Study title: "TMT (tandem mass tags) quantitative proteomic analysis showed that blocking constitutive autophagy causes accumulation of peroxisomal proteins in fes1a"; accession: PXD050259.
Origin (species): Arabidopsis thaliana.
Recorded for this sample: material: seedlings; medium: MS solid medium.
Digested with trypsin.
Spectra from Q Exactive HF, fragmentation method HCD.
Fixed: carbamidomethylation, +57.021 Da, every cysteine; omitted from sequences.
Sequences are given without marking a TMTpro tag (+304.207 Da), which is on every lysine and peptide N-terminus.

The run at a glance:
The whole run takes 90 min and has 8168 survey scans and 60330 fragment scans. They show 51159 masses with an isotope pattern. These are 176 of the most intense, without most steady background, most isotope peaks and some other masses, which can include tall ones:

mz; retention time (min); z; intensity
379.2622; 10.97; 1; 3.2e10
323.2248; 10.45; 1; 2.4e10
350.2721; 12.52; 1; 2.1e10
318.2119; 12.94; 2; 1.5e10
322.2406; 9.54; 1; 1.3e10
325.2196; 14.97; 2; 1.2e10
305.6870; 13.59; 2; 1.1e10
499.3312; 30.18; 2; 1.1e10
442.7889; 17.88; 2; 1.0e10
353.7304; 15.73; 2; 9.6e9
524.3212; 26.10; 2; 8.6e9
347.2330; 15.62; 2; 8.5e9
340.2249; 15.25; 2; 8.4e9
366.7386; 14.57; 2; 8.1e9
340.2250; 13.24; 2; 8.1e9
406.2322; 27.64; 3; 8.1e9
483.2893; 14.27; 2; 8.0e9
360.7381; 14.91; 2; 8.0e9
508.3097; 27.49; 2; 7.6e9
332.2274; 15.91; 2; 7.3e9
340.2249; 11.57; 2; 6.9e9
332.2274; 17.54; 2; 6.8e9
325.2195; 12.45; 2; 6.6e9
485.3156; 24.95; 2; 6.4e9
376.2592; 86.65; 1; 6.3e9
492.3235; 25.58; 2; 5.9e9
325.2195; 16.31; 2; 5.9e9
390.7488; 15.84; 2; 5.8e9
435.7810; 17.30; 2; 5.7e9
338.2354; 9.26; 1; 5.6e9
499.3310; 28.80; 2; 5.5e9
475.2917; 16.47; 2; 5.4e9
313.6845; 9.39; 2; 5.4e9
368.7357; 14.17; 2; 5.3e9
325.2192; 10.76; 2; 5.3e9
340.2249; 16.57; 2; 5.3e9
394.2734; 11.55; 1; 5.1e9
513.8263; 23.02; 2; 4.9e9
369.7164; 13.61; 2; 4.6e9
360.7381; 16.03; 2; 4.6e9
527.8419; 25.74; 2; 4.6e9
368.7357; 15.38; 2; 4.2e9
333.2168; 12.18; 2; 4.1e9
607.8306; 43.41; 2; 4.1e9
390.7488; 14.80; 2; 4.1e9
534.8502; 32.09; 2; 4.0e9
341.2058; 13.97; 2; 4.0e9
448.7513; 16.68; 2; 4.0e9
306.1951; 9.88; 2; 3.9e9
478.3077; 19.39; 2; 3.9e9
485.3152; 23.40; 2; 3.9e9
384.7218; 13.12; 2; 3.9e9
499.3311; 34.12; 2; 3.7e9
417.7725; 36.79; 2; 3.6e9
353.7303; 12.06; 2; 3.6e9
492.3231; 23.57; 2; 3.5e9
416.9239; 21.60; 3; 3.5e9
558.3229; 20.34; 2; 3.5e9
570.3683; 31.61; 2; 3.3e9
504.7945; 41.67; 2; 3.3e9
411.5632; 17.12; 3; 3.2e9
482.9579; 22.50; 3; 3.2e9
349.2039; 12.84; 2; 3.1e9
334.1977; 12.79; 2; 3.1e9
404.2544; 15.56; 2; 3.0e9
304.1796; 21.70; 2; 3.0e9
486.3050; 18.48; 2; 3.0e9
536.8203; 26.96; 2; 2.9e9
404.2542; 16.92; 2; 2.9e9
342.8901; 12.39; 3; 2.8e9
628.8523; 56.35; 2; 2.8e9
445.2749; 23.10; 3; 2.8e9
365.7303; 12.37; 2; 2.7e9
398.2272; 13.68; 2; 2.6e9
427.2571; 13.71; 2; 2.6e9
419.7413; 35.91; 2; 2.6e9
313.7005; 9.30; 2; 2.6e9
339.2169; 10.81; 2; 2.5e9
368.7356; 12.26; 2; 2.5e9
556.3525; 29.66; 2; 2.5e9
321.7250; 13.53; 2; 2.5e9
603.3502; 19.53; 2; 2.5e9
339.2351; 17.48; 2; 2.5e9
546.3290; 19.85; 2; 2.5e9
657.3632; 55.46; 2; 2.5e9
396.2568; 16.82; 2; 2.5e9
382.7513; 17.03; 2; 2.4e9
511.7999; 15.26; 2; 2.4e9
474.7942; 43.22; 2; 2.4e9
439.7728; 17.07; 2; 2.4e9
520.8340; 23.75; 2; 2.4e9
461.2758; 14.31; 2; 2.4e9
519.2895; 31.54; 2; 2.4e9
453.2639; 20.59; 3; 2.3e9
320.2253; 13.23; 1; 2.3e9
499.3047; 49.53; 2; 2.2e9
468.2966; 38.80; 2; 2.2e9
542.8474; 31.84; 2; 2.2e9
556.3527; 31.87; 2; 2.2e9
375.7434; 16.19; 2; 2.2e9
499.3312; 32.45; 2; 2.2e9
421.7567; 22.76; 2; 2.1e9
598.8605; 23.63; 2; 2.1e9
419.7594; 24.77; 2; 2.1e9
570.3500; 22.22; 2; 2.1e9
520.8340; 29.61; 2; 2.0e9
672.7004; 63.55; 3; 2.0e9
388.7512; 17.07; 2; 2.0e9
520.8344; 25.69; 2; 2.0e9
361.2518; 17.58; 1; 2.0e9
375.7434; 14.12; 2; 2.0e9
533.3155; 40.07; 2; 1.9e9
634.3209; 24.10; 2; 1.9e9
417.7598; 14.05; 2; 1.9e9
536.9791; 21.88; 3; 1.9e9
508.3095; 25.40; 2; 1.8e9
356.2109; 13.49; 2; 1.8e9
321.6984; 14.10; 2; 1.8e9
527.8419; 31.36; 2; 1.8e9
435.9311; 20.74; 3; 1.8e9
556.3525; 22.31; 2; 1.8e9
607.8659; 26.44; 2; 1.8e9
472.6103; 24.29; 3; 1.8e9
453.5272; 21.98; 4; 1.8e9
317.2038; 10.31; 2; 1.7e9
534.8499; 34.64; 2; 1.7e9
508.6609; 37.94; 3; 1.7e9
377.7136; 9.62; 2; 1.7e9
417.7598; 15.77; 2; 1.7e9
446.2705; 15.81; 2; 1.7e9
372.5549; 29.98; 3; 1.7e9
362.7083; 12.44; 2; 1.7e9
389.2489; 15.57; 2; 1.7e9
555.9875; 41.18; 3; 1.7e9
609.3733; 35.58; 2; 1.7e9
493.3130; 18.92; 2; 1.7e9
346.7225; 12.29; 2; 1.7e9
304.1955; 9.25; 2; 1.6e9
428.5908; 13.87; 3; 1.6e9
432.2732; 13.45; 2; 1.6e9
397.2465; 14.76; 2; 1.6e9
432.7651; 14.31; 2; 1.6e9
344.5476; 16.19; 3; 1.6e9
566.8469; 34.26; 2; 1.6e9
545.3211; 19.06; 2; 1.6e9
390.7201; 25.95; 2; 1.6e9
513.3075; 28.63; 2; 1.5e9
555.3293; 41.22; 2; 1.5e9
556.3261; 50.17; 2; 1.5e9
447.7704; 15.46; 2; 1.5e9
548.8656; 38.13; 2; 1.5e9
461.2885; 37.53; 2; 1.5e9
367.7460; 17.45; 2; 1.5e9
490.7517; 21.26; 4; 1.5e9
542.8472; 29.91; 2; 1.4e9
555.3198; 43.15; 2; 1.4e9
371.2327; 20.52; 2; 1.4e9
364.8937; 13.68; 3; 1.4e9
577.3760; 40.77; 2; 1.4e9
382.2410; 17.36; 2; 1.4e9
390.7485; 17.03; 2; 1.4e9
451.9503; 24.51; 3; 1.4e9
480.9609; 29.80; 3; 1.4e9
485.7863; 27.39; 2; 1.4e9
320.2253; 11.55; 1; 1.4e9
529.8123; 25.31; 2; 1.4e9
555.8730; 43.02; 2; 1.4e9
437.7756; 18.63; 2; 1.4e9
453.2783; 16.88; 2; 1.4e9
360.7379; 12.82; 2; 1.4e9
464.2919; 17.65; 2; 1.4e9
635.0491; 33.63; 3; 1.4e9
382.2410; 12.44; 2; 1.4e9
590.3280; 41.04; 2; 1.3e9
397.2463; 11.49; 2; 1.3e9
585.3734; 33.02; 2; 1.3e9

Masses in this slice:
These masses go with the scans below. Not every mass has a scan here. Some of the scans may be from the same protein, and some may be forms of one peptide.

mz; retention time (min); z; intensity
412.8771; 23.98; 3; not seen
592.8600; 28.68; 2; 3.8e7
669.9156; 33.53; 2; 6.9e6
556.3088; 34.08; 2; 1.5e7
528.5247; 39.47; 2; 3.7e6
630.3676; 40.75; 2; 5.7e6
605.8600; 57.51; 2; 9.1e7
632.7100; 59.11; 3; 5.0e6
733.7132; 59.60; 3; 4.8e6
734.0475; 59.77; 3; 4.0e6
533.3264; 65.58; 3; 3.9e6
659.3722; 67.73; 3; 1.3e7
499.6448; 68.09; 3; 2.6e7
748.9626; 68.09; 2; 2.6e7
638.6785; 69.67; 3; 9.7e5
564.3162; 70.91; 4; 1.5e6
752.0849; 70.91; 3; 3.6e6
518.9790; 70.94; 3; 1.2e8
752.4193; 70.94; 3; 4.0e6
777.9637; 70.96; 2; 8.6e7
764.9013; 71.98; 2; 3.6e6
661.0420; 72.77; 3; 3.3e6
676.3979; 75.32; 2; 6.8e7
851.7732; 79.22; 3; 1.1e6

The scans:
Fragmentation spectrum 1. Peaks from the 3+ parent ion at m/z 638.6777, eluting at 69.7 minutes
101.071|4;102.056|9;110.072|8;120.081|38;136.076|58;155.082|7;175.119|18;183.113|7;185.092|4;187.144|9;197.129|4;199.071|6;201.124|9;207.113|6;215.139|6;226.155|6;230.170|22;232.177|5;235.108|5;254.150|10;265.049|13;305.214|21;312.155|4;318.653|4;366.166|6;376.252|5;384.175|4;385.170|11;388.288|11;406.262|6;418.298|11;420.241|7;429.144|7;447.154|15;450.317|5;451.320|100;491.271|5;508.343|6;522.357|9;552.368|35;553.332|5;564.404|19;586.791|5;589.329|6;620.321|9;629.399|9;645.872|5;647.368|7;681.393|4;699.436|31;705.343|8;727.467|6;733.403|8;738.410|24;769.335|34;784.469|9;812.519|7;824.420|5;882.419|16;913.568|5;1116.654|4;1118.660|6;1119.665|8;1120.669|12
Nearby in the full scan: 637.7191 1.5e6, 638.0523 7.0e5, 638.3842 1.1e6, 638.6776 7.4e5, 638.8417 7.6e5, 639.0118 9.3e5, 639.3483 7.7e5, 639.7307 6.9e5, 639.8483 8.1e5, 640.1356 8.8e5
Ions assigned: 136.076 -> Y immonium, 305.214 -> tag ion, 420.241 -> b1, 451.320 -> y1, 564.404 -> y2, 727.467 -> y3, 769.335 -> b4, 882.419 -> b5
Top hit: DSM(ox)DLYAAYIK
Est. probability: 0.99
Protein: Soluble inorganic pyrophosphatase 2 (PPA2, P21216)

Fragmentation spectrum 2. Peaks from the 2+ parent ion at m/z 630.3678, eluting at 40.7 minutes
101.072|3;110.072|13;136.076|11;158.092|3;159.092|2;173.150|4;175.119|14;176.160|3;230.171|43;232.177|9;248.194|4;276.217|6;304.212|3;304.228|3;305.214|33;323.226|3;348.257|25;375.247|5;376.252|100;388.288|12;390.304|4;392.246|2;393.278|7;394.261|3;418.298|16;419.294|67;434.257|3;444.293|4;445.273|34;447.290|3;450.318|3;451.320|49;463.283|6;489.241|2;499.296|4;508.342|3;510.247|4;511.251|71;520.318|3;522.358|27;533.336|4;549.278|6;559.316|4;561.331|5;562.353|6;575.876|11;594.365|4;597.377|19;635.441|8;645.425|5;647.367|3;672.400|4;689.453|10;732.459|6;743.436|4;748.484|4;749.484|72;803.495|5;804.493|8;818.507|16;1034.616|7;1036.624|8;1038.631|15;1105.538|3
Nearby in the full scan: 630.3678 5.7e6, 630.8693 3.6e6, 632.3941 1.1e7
Ions assigned: -
Top hit: none found

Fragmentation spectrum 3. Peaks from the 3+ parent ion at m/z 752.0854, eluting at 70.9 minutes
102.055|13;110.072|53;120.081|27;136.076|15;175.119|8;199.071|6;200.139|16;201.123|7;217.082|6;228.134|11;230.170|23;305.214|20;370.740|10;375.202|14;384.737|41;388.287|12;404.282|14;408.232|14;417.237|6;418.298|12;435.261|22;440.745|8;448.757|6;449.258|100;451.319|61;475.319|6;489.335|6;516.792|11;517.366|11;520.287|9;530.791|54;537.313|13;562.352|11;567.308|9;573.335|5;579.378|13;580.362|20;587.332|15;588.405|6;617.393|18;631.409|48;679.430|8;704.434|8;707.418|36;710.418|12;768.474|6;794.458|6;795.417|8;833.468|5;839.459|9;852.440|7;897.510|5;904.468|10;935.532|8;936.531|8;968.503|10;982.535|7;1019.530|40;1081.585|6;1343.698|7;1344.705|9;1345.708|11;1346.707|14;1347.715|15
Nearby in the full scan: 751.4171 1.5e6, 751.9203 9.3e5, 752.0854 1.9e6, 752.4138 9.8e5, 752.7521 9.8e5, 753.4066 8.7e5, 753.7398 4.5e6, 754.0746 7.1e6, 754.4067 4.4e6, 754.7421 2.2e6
Ions assigned: 102.055 -> E immonium, 110.072 -> H immonium, 136.076 -> Y immonium, 200.139 -> LN-CO internal, 228.134 -> LN internal, 305.214 -> tag ion, 384.737 -> b4^2, 404.282 -> b1, 440.745 -> b5-NH3^2, 449.258 -> b5^2, 451.319 -> y1, 517.366 -> b2, 530.791 -> b6^2, 562.352 -> y2-NH3, 579.378 -> y2, 587.332 -> b7^2, 631.409 -> b3, 710.418 -> y3, 768.474 -> b4, 839.459 -> y4, 897.510 -> b5, 968.503 -> y5, 1081.585 -> y6
Top hit: VLNHEYLIEEMQK
Est. probability: 0.99
Protein: Mutator-like transposase (A0MEP6)

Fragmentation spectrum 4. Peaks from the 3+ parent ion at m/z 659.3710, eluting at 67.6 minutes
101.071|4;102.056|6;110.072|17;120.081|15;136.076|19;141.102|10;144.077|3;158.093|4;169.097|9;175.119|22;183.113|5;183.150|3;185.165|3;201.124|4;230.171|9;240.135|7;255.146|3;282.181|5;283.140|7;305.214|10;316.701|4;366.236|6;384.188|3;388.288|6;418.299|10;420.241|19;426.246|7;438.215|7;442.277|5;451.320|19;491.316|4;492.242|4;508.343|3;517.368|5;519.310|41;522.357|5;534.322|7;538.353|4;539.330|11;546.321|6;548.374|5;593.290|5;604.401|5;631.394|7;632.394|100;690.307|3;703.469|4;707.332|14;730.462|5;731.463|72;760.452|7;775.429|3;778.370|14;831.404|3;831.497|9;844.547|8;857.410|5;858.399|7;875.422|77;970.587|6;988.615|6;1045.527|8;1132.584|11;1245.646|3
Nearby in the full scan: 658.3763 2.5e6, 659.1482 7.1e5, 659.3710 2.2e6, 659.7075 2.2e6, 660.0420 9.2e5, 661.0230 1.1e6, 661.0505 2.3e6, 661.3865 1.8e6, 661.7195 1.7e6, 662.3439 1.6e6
Ions assigned: 102.056 -> E immonium, 141.102 -> PA-CO internal, 158.093 -> y1-NH3, 169.097 -> PA internal, 175.119 -> y1, 183.113 -> IS-H2O internal, 201.124 -> IS internal, 282.181 -> LPA internal, 283.140 -> PAN internal, 305.214 -> tag ion, 384.188 -> PANT internal, 420.241 -> b1, 438.215 -> y8^2, 491.316 -> a2, 492.242 -> y4, 519.310 -> b2, 593.290 -> y5, 604.401 -> a3, 632.394 -> b3, 690.307 -> y6-NH3, 703.469 -> a4, 707.332 -> y6, 731.463 -> b4, 778.370 -> y7, 844.547 -> b5, 857.410 -> y8-H2O, 858.399 -> y8-NH3, 875.422 -> y8, 970.587 -> b7-H2O, 1045.527 -> y10, 1245.646 -> y12
Top hit: DVIVISGLPANTSTER
Est. probability: 0.99
Protein: Abscisic acid receptor PYR1 (PYR1, O49686)

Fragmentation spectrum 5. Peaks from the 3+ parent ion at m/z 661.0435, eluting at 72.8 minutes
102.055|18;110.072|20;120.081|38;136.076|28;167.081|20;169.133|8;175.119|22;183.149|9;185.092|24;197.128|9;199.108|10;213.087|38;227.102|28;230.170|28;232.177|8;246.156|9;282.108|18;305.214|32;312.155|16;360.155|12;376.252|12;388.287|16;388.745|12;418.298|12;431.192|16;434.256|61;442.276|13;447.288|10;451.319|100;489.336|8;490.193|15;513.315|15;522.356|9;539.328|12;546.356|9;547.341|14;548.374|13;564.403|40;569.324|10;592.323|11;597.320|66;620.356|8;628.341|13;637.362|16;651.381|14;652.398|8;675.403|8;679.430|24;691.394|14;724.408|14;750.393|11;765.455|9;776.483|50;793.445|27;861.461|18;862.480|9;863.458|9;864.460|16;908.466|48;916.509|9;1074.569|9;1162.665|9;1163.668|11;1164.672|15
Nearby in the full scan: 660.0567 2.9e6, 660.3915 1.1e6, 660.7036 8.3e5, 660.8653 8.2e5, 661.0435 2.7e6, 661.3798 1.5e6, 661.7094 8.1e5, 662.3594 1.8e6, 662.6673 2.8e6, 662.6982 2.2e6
Ions assigned: 102.055 -> E immonium, 136.076 -> Y immonium, 305.214 -> tag ion, 312.155 -> PVD internal, 388.745 -> y4^2, 434.256 -> b1, 451.319 -> y1, 564.403 -> y2, 569.324 -> a2, 597.320 -> b2, 679.430 -> y3, 776.483 -> y4, 793.445 -> b4, 908.466 -> b5
Top hit: EYPVDPSLPDIK
Est. probability: 0.99
Protein: Zinc finger CCCH domain-containing protein 30 (At2g41900, P93755)

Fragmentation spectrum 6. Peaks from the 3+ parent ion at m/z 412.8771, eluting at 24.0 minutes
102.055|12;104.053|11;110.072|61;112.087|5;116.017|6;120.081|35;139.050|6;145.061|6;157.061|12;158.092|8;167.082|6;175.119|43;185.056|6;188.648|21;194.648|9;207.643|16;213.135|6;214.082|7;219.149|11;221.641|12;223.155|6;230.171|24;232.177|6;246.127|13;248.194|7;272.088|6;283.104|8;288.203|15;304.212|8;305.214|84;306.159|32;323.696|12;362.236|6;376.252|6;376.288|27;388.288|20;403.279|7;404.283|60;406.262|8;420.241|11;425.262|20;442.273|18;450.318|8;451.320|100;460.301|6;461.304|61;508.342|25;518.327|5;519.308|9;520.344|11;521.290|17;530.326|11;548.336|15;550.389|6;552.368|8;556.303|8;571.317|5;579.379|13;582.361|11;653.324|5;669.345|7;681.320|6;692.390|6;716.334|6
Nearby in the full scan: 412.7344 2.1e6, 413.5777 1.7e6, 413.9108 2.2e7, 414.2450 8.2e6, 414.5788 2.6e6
Ions assigned: 104.053 -> M immonium, 110.072 -> H immonium, 112.087 -> R-NH3 immonium, 158.092 -> y1-NH3, 175.119 -> y1, 213.135 -> y3^2, 288.203 -> y2, 305.214 -> tag ion, 406.262 -> b1, 425.262 -> y3, 521.290 -> b2, 556.303 -> y4, 653.324 -> a3, 681.320 -> b3, 716.334 -> y5
Top hit: TDCMHIR
Est. probability: 0.99
Protein: Mutator-like transposase (A0MEP6)

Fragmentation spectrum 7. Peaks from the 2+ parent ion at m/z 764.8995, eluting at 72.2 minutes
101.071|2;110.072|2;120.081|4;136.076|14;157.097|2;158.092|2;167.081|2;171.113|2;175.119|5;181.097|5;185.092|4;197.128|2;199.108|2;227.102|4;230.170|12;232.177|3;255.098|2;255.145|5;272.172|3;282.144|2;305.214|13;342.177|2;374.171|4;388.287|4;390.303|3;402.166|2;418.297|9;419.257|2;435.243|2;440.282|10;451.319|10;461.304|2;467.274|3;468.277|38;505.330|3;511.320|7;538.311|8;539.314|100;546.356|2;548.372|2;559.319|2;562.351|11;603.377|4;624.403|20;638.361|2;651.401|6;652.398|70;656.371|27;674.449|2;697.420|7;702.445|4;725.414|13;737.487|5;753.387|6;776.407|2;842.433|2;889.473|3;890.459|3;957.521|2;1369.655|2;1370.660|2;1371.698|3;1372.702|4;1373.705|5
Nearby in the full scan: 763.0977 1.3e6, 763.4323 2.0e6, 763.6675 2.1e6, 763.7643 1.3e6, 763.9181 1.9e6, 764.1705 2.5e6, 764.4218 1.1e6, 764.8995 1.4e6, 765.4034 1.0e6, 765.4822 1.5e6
Ions assigned: -
Top hit: none found

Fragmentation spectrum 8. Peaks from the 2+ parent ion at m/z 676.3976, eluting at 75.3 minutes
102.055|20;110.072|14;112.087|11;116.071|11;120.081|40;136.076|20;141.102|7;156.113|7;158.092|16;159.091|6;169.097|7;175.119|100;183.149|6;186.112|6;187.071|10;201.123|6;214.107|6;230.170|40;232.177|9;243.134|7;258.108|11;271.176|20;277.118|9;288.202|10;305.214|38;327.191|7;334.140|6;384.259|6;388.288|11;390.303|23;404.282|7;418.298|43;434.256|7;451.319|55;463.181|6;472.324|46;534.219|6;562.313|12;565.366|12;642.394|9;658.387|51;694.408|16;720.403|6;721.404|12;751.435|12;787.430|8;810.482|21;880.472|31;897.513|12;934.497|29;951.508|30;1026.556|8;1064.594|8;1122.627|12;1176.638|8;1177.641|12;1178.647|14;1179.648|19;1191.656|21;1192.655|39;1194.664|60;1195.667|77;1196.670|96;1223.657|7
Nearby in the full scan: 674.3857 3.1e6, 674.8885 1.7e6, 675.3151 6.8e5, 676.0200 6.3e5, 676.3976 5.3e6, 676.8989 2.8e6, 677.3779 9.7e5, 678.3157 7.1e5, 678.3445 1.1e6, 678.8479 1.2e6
Ions assigned: 102.055 -> E immonium, 112.087 -> R-NH3 immonium, 120.081 -> F immonium, 158.092 -> y1-NH3, 175.119 -> y1, 258.108 -> GEA internal, 271.176 -> y2-NH3, 288.202 -> y2, 305.214 -> tag ion, 334.140 -> FEG internal, 384.259 -> y3-NH3, 390.303 -> a1, 418.298 -> b1, 463.181 -> FEGE internal, 472.324 -> y4, 565.366 -> b2, 658.387 -> y6, 694.408 -> b3, 751.435 -> b4, 787.430 -> y7, 880.472 -> b5, 934.497 -> y8, 951.508 -> b6, 1064.594 -> b7
Top hit: IFEGEALLR
Est. probability: 0.99
Protein: Small ribosomal subunit protein uS4z (RPS9B, Q9LXG1) (or a close relative)

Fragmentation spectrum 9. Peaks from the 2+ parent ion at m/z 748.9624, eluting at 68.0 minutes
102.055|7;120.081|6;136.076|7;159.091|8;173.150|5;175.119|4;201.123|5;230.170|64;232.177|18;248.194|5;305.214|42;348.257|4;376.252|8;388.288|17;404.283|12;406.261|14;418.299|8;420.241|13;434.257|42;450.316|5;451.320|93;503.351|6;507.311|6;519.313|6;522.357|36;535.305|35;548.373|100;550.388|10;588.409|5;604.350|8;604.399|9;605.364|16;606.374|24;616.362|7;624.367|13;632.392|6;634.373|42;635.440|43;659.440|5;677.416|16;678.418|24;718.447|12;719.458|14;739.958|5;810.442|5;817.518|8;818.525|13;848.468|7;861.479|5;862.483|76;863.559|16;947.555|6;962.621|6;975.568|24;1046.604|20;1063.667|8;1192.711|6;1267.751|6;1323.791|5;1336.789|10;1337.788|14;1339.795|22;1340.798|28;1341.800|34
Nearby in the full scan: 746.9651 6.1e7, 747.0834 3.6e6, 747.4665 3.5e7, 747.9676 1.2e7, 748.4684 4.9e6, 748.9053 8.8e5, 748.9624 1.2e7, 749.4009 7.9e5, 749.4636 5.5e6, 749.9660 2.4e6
Ions assigned: 102.055 -> E immonium, 201.123 -> TV internal, 305.214 -> tag ion, 406.261 -> a1, 434.257 -> b1, 451.320 -> y1, 507.311 -> a2, 522.357 -> y2, 535.305 -> b2, 606.374 -> a3, 616.362 -> b3-H2O, 634.373 -> b3, 635.440 -> y3, 739.958 -> p-H2O^2, 862.483 -> b5, 863.559 -> y5, 962.621 -> y6, 975.568 -> b6, 1046.604 -> b7, 1063.667 -> y7
Top hit: ETVLDLAK
Est. probability: 0.98
Protein: Sm-like protein LSM7 (LSM7, Q9SI54)

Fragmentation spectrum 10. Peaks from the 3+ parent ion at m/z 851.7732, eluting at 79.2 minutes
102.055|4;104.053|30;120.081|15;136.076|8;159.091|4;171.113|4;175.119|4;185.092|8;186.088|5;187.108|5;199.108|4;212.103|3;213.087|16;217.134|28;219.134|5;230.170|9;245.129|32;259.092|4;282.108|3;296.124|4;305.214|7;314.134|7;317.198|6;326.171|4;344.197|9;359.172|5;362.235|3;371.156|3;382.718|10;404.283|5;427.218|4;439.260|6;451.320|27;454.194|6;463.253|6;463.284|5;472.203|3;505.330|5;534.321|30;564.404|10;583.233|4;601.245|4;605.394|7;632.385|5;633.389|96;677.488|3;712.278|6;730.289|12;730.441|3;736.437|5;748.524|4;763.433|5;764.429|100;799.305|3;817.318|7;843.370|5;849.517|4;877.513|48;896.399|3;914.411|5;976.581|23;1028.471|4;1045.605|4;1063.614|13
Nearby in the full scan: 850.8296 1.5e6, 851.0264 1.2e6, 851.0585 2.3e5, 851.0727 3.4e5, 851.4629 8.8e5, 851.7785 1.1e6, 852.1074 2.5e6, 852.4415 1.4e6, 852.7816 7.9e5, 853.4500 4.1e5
Ions assigned: 102.055 -> y1-H2O, 104.053 -> M immonium, 120.081 -> F immonium, 171.113 -> AV internal, 185.092 -> SP internal, 186.088 -> AN internal, 187.108 -> VS internal, 199.108 -> PT internal, 212.103 -> NP internal, 217.134 -> PF-CO internal, 219.134 -> y2, 245.129 -> PF internal, 259.092 -> EE internal, 296.124 -> PTD-H2O internal, 305.214 -> tag ion, 314.134 -> PTD internal, 344.197 -> VML internal, 359.172 -> NPF internal, 362.235 -> b1, 371.156 -> PTDG internal, 463.253 -> y4, 463.284 -> b2, 472.203 -> PTDGT internal, 534.321 -> b3, 601.245 -> PTDGTE internal, 605.394 -> a4, 633.389 -> b4, 736.437 -> a5, 764.429 -> b5, 849.517 -> a6, 877.513 -> b6, 976.581 -> b7, 1045.605 -> b8-H2O, 1063.614 -> b8
Top hit: GTAVMLVSPTDGTEEIANPFVT
Est. probability: 0.90
Protein: Sm-like protein LSM7 (LSM7, Q9SI54)

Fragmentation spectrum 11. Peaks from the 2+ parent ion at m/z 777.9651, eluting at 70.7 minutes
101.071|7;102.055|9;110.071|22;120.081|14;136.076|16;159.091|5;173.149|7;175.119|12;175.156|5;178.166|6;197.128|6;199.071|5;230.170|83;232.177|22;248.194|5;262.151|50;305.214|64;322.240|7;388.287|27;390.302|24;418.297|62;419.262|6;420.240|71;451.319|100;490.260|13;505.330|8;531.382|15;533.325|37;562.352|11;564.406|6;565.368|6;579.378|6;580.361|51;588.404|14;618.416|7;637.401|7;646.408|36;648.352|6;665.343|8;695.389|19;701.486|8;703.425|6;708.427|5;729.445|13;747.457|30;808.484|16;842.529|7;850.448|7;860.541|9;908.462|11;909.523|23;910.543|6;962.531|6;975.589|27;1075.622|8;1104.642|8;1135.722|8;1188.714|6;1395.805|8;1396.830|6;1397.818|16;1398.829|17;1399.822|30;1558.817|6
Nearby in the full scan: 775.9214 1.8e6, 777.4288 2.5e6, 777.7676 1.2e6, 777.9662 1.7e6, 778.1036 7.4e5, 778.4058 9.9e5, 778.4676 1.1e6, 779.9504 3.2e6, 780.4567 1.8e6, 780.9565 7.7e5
Ions assigned: 102.055 -> E immonium, 305.214 -> tag ion, 420.240 -> b1, 451.319 -> y1, 505.330 -> a2, 533.325 -> b2, 562.352 -> y2-H2O, 580.361 -> y2, 618.416 -> a3, 646.408 -> b3, 695.389 -> y3, 729.445 -> b4-H2O, 747.457 -> b4, 842.529 -> b5-H2O, 860.541 -> b5, 909.523 -> y5
Top hit: DLLTLDEK
Est. probability: 0.99
Protein: Small ribosomal subunit protein uS4z (RPS9B, Q9LXG1)

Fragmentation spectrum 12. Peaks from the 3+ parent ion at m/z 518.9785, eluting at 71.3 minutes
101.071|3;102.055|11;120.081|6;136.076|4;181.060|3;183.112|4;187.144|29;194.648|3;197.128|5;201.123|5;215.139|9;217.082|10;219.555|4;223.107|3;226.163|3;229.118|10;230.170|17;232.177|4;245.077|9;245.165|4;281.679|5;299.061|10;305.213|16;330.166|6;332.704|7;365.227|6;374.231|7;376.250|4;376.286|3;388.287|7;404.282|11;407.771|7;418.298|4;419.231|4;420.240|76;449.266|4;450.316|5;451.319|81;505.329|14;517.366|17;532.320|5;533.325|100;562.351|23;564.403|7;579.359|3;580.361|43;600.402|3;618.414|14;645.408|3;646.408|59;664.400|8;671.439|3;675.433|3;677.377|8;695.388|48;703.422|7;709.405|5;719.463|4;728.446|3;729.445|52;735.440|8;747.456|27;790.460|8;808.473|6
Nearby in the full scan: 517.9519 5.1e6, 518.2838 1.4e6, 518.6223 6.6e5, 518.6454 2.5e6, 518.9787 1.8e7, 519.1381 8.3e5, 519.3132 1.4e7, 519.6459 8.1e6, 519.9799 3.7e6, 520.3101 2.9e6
Same neutral mass as scan 11, in a different charge state. Shared peaks include that scan's b1, b2, b3, b4, y1, y2 and y3.
Ions assigned: 102.055 -> E immonium, 187.144 -> LT-CO internal, 197.128 -> LT-H2O internal, 201.123 -> LD-CO internal, 215.139 -> LT internal, 217.082 -> DE-CO internal, 226.163 -> y1^2, 229.118 -> LD internal, 245.077 -> DE internal, 281.679 -> y2-H2O^2, 305.213 -> tag ion, 330.166 -> TLD internal, 420.240 -> b1, 451.319 -> y1, 505.329 -> a2, 533.325 -> b2, 562.351 -> y2-H2O, 580.361 -> y2, 618.414 -> a3, 646.408 -> b3, 677.377 -> y3-H2O, 695.388 -> y3, 719.463 -> a4, 729.445 -> b4-H2O, 747.456 -> b4, 790.460 -> y4-H2O, 808.473 -> y4
Top hit: DLLTLDEK
Est. probability: 0.99
Protein: Small ribosomal subunit protein uS4z (RPS9B, Q9LXG1)

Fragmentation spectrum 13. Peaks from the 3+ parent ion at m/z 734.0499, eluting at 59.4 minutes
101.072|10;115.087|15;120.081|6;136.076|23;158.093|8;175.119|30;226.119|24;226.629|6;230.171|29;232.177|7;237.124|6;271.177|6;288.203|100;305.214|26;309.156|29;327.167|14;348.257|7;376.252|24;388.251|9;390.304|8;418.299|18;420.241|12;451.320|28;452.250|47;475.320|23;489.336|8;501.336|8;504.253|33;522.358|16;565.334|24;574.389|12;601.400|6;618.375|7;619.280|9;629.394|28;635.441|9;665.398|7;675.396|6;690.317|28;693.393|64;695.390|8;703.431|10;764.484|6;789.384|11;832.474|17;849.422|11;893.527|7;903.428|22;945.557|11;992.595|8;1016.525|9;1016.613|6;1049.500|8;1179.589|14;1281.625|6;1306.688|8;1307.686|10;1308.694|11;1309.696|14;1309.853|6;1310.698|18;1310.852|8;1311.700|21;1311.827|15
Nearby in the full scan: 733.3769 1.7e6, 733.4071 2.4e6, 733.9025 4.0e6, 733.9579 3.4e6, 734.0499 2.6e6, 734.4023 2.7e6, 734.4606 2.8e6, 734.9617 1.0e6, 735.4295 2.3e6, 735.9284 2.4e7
Ions assigned: 101.072 -> Q immonium, 136.076 -> Y immonium, 158.093 -> y1-NH3, 175.119 -> y1, 305.214 -> tag ion, 309.156 -> PQT-H2O internal, 327.167 -> PQT internal, 452.250 -> b1, 501.336 -> b2-CH4SO, 504.253 -> y5, 565.334 -> b2, 619.280 -> y6, 629.394 -> b3-CH4SO, 665.398 -> a3, 690.317 -> y7, 693.393 -> b3, 789.384 -> y8, 903.428 -> y9
Top hit: M(ox)IQPQTYLNVADNSGAR with an M+2 precursor
Est. probability: 0.99
Protein: Large ribosomal subunit protein uL14c (rpl14, P56792)

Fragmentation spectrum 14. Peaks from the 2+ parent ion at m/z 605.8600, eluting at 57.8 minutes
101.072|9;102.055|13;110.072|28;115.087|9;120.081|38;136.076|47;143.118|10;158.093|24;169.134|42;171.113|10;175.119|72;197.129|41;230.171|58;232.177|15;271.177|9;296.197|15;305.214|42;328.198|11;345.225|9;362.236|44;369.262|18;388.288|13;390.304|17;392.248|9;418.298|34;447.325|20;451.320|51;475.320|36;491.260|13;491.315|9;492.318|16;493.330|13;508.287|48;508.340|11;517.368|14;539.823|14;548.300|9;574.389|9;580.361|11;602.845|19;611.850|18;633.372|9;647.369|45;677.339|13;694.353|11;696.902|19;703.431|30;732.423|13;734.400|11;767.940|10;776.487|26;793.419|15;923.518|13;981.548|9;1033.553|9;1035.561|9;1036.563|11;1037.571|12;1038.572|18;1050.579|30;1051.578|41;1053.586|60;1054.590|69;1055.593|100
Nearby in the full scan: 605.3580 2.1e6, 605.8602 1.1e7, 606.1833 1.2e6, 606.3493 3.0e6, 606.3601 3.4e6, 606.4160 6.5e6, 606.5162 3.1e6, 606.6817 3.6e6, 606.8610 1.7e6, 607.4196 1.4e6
Ions assigned: 102.055 -> E immonium, 136.076 -> Y immonium, 158.093 -> y1-NH3, 175.119 -> y1, 271.177 -> y2-NH3, 305.214 -> tag ion, 328.198 -> y3-NH3, 345.225 -> y3, 390.304 -> a1, 418.298 -> b1, 491.260 -> y4-NH3, 508.287 -> y4, 517.368 -> b2, 574.389 -> b3, 694.353 -> y6, 703.431 -> b4, 793.419 -> y7, 923.518 -> b6
Top hit: LVGEYGLR
Est. probability: 0.99
Protein: Small ribosomal subunit protein uS4z (RPS9B, Q9LXG1) (or a close relative)

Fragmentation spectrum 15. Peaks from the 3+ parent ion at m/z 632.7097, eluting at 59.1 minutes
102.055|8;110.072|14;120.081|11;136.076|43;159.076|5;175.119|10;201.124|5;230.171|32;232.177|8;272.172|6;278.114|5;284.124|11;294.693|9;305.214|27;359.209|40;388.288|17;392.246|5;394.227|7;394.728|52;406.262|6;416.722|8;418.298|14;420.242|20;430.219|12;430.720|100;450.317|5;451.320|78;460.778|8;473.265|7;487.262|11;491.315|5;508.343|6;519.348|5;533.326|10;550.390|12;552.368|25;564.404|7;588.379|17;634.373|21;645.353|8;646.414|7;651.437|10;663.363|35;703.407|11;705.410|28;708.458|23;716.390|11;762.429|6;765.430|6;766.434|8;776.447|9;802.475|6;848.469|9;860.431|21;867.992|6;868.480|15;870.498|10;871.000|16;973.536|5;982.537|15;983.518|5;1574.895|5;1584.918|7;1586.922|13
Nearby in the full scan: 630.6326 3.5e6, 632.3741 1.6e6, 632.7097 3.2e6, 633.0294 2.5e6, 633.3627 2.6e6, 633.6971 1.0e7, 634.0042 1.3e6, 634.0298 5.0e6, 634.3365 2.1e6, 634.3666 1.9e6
Ions assigned: 102.055 -> E immonium, 175.119 -> y1, 272.172 -> y2, 305.214 -> tag ion, 392.246 -> a1, 420.242 -> b1, 460.778 -> y5^2, 533.326 -> b2, 646.414 -> b3
Top hit: DLLTLDEKSPR with an M+1 precursor
Est. probability: 0.80
Protein: Small ribosomal subunit protein uS4z (RPS9B, Q9LXG1), if the peptide is right

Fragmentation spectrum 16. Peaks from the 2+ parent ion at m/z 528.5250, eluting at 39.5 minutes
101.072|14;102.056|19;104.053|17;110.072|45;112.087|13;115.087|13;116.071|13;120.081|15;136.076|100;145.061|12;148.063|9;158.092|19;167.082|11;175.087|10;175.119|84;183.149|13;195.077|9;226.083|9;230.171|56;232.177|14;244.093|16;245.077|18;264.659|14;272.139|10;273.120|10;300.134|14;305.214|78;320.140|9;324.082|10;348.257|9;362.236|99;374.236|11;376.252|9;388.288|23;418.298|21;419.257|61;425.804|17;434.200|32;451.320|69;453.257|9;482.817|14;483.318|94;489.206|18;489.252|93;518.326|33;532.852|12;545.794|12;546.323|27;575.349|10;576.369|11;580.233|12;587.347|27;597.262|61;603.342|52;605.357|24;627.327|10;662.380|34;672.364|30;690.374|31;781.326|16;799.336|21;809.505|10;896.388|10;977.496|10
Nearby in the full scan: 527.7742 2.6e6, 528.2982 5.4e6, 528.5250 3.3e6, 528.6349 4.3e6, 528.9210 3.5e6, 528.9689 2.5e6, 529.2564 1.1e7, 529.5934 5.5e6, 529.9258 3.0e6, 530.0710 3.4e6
Ions assigned: -
Top hit: unknown

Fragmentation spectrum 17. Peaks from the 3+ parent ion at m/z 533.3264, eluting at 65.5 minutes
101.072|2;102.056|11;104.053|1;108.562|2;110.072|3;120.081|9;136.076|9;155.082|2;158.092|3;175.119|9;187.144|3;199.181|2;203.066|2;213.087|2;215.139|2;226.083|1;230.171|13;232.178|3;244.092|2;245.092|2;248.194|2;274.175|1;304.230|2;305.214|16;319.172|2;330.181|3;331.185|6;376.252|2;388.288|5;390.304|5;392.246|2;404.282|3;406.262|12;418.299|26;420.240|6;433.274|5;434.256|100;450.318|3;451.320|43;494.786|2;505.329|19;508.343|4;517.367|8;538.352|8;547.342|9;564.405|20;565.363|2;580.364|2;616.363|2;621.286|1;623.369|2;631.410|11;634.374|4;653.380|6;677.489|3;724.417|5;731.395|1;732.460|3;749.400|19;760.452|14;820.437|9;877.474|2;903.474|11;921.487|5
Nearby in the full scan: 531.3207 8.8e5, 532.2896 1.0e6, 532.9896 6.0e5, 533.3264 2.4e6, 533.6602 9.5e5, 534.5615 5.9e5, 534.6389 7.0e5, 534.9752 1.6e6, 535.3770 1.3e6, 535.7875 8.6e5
Ions assigned: 102.056 -> E immonium, 305.214 -> tag ion, 390.304 -> a1, 418.299 -> b1, 451.320 -> y1, 547.342 -> b2, 564.405 -> y2, 616.363 -> b3-H2O, 634.374 -> b3, 677.489 -> y3, 731.395 -> b4-H2O, 749.400 -> b4, 820.437 -> b5, 903.474 -> b6-H2O, 921.487 -> b6
Top hit: LESDATLLK
Est. probability: 0.99
Protein: Phosphatidylserine decarboxylase proenzyme 2 (PSD2, A0A7G2F3P2)

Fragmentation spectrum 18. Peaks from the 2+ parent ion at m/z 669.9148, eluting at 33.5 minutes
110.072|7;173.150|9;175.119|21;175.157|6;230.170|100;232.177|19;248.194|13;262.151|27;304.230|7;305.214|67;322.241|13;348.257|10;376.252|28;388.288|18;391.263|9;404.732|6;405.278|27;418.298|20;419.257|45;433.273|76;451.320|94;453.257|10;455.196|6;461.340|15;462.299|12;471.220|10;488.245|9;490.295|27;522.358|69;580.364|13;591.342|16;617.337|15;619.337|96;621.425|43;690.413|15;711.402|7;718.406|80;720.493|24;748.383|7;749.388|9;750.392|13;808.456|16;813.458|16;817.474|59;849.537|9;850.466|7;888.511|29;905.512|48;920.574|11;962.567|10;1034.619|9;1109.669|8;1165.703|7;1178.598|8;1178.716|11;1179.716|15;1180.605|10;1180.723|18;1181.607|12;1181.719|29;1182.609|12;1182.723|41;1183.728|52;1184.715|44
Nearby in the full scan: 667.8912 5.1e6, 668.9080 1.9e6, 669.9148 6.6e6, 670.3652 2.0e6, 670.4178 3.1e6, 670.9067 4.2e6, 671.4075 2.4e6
Ions assigned: 305.214 -> tag ion, 391.263 -> a1, 419.257 -> b1, 451.320 -> y1, 462.299 -> a2, 490.295 -> b2, 522.358 -> y2, 591.342 -> a3, 619.337 -> b3, 621.425 -> y3, 690.413 -> a4, 718.406 -> b4, 720.493 -> y4, 817.474 -> b5, 849.537 -> y5, 888.511 -> b6, 920.574 -> y6
Top hit: NAEVVAK
Est. probability: 0.99
Protein: Uncharacterized protein (AXX17_At4g34080, A0A178UYH6)

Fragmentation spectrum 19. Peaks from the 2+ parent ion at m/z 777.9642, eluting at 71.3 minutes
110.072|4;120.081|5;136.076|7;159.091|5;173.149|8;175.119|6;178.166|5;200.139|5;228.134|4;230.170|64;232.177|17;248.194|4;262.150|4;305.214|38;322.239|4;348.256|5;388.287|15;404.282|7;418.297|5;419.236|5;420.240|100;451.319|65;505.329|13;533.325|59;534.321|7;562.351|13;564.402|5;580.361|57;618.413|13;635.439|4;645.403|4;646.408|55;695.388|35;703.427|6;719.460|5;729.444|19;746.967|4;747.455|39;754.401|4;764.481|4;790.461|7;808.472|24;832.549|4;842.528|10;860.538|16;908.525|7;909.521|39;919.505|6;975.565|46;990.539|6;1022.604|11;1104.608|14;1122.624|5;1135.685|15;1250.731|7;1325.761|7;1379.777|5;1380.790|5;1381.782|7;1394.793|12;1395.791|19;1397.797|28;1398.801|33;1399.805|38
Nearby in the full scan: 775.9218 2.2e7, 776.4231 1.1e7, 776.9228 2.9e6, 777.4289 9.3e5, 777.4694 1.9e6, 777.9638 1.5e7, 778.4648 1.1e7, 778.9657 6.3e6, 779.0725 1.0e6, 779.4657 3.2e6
Same neutral mass as scan 12, at another charge and at about the same time. The peaks in common include scan 12's b1, b2, b3, b4, y1, y2, y3 and y4.
Ions assigned: 305.214 -> tag ion, 420.240 -> b1, 451.319 -> y1, 505.329 -> a2, 533.325 -> b2, 562.351 -> y2-H2O, 580.361 -> y2, 618.413 -> a3, 646.408 -> b3, 695.388 -> y3, 719.460 -> a4, 729.444 -> b4-H2O, 747.455 -> b4, 790.461 -> y4-H2O, 808.472 -> y4, 832.549 -> a5, 842.528 -> b5-H2O, 860.538 -> b5, 909.521 -> y5, 975.565 -> b6, 1022.604 -> y6, 1104.608 -> b7, 1135.685 -> y7
Top hit: DLLTLDEK
Est. probability: 0.99
Protein: Small ribosomal subunit protein uS4z (RPS9B, Q9LXG1)

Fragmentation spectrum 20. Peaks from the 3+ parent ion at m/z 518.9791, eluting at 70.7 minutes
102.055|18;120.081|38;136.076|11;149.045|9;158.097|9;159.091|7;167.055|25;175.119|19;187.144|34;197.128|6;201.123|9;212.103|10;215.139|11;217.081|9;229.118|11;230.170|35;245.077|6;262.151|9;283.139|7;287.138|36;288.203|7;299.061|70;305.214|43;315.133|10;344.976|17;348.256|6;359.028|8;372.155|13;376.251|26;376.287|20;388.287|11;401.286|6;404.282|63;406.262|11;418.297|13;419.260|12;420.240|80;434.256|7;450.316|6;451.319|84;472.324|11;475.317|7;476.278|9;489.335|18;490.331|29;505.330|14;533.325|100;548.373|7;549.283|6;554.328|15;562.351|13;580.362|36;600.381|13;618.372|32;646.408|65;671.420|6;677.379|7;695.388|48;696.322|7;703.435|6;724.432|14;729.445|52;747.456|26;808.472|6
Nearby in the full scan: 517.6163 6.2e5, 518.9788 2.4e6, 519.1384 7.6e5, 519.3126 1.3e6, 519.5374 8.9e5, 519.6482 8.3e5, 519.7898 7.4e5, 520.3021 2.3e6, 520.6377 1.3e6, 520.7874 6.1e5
Same neutral mass as scan 11, in a different charge state and at about the same time. The peaks in common include scan 11's b1, b2, b3, b4, y1, y2 and y3.
Ions assigned: 102.055 -> E immonium, 305.214 -> tag ion, 420.240 -> b1, 451.319 -> y1, 505.330 -> a2, 533.325 -> b2, 562.351 -> y2-H2O, 580.362 -> y2, 646.408 -> b3, 677.379 -> y3-H2O, 695.388 -> y3, 729.445 -> b4-H2O, 747.456 -> b4, 808.472 -> y4
Top hit: DLLTLDEK
Est. probability: 0.99
Protein: Small ribosomal subunit protein uS4z (RPS9B, Q9LXG1)
Looks chimeric with: AIELPNAM(ox)ENAGAALIR (4+), giving 175.119 -> y1, 288.203 -> y2, 401.286 -> y3, 472.324 -> y4, 489.335 -> b2, 600.381 -> y6, 671.420 -> y7

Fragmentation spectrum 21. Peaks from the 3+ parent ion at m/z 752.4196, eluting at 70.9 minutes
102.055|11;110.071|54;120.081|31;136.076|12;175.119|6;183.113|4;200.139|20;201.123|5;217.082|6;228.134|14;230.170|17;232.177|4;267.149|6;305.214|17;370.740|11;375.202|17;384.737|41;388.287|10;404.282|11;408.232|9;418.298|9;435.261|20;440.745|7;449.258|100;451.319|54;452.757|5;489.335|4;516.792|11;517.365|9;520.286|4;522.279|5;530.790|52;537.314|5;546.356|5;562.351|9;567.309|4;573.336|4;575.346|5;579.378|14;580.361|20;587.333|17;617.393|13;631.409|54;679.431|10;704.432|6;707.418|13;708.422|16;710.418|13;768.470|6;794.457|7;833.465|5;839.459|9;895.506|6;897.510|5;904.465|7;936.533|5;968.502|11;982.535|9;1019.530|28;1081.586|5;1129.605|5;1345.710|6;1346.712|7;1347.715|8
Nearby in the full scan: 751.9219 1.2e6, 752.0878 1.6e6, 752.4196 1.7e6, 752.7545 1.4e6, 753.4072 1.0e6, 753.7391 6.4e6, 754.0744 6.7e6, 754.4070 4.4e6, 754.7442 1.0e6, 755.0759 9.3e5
Ions assigned: 102.055 -> E immonium, 110.071 -> H immonium, 136.076 -> Y immonium, 200.139 -> LN-CO internal, 228.134 -> LN internal, 305.214 -> tag ion, 384.737 -> b4^2, 404.282 -> b1, 440.745 -> b5-NH3^2, 449.258 -> b5^2, 451.319 -> y1, 517.365 -> b2, 522.279 -> b6-NH3^2, 530.790 -> b6^2, 562.351 -> y2-NH3, 579.378 -> y2, 587.333 -> b7^2, 631.409 -> b3, 710.418 -> y3, 768.470 -> b4, 839.459 -> y4, 897.510 -> b5, 968.502 -> y5, 1081.586 -> y6
Top hit: VLNHEYLIEEMQK with an M+1 precursor
Est. probability: 0.99
Protein: Mutator-like transposase (A0MEP6)

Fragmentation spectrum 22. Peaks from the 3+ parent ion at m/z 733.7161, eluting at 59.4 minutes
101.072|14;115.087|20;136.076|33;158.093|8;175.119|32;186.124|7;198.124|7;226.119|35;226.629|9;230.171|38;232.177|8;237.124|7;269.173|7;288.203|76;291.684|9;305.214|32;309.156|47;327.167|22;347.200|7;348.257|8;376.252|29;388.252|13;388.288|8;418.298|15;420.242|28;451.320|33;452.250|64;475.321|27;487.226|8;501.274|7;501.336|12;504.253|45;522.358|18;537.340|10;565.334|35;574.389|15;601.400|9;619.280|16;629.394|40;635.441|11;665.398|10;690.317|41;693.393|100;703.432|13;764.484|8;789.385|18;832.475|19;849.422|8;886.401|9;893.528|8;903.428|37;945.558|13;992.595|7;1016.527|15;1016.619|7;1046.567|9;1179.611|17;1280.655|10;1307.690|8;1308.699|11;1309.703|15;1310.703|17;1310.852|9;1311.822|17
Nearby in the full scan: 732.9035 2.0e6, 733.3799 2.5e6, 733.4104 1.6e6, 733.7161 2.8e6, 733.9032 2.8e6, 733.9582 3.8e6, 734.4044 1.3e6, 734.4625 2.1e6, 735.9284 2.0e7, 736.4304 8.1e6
Ions assigned: 101.072 -> Q immonium, 136.076 -> Y immonium, 158.093 -> y1-NH3, 175.119 -> y1, 305.214 -> tag ion, 309.156 -> PQT-H2O internal, 327.167 -> PQT internal, 452.250 -> b1, 487.226 -> y5-NH3, 501.336 -> b2-CH4SO, 504.253 -> y5, 537.340 -> a2, 565.334 -> b2, 619.280 -> y6, 629.394 -> b3-CH4SO, 665.398 -> a3, 690.317 -> y7, 693.393 -> b3, 789.385 -> y8, 886.401 -> y9-NH3, 903.428 -> y9
Top hit: M(ox)IQPQTYLNVADNSGAR with an M+1 precursor
Est. probability: 0.99
Protein: Large ribosomal subunit protein uL14c (rpl14, P56792)

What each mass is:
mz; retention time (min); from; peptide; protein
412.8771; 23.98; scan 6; TDCMHIR; Mutator-like transposase (A0MEP6)
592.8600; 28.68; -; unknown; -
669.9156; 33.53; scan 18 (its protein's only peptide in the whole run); NAEVVAK; Uncharacterized protein (A0A178UYH6) (rests on one peptide)
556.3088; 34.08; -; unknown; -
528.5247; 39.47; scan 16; unknown; -
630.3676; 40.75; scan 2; unknown; -
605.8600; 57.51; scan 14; LVGEYGLR; RPS9B (or a close relative)
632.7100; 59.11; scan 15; DLLTLDEKSPR with an M+1 precursor (uncertain); RPS9B, if the peptide is right
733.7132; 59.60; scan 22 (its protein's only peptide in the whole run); M(ox)IQPQTYLNVADNSGAR with an M+1 precursor; rpl14 (rests on one peptide)
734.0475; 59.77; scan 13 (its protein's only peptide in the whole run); M(ox)IQPQTYLNVADNSGAR with an M+2 precursor; rpl14 (rests on one peptide)
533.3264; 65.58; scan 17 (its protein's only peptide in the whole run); LESDATLLK; PSD2 (rests on one peptide)
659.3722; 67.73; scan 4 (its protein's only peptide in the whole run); DVIVISGLPANTSTER; PYR1 (rests on one peptide)
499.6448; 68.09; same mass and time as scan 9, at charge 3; ETVLDLAK; LSM7
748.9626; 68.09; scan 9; ETVLDLAK; LSM7
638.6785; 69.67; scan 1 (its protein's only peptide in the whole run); DSM(ox)DLYAAYIK; PPA2 (rests on one peptide)
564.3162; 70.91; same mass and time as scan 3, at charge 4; VLNHEYLIEEMQK; Mutator-like transposase (A0MEP6)
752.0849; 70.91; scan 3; VLNHEYLIEEMQK; Mutator-like transposase (A0MEP6)
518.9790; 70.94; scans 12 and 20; DLLTLDEK; RPS9B
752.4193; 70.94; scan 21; VLNHEYLIEEMQK with an M+1 precursor; Mutator-like transposase (A0MEP6)
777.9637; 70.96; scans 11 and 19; DLLTLDEK; RPS9B
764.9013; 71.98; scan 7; unknown; -
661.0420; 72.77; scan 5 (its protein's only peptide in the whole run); EYPVDPSLPDIK; At2g41900 (rests on one peptide)
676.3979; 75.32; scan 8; IFEGEALLR; RPS9B (or a close relative)
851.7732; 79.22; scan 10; GTAVMLVSPTDGTEEIANPFVT; LSM7

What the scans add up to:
- Scans 3, 6 and 21: 2 peptides of Mutator-like transposase (A0MEP6). These scans cover residues 64-70 and 95-107 of its 133 residues.
- Scans 8, 11, 12, 14, 19 and 20: 3 peptides of Small ribosomal subunit protein uS4z (RPS9B, Q9LXG1). These scans cover residues 32-39, 60-67 and 72-80 of its 198 residues. 2 of the peptides could also come from a close relative. Scan 15 may belong here too.
- Scans 9 and 10: 2 peptides of Sm-like protein LSM7 (LSM7, Q9SI54). These scans cover residues 6-13 and 74-95 of its 99 residues.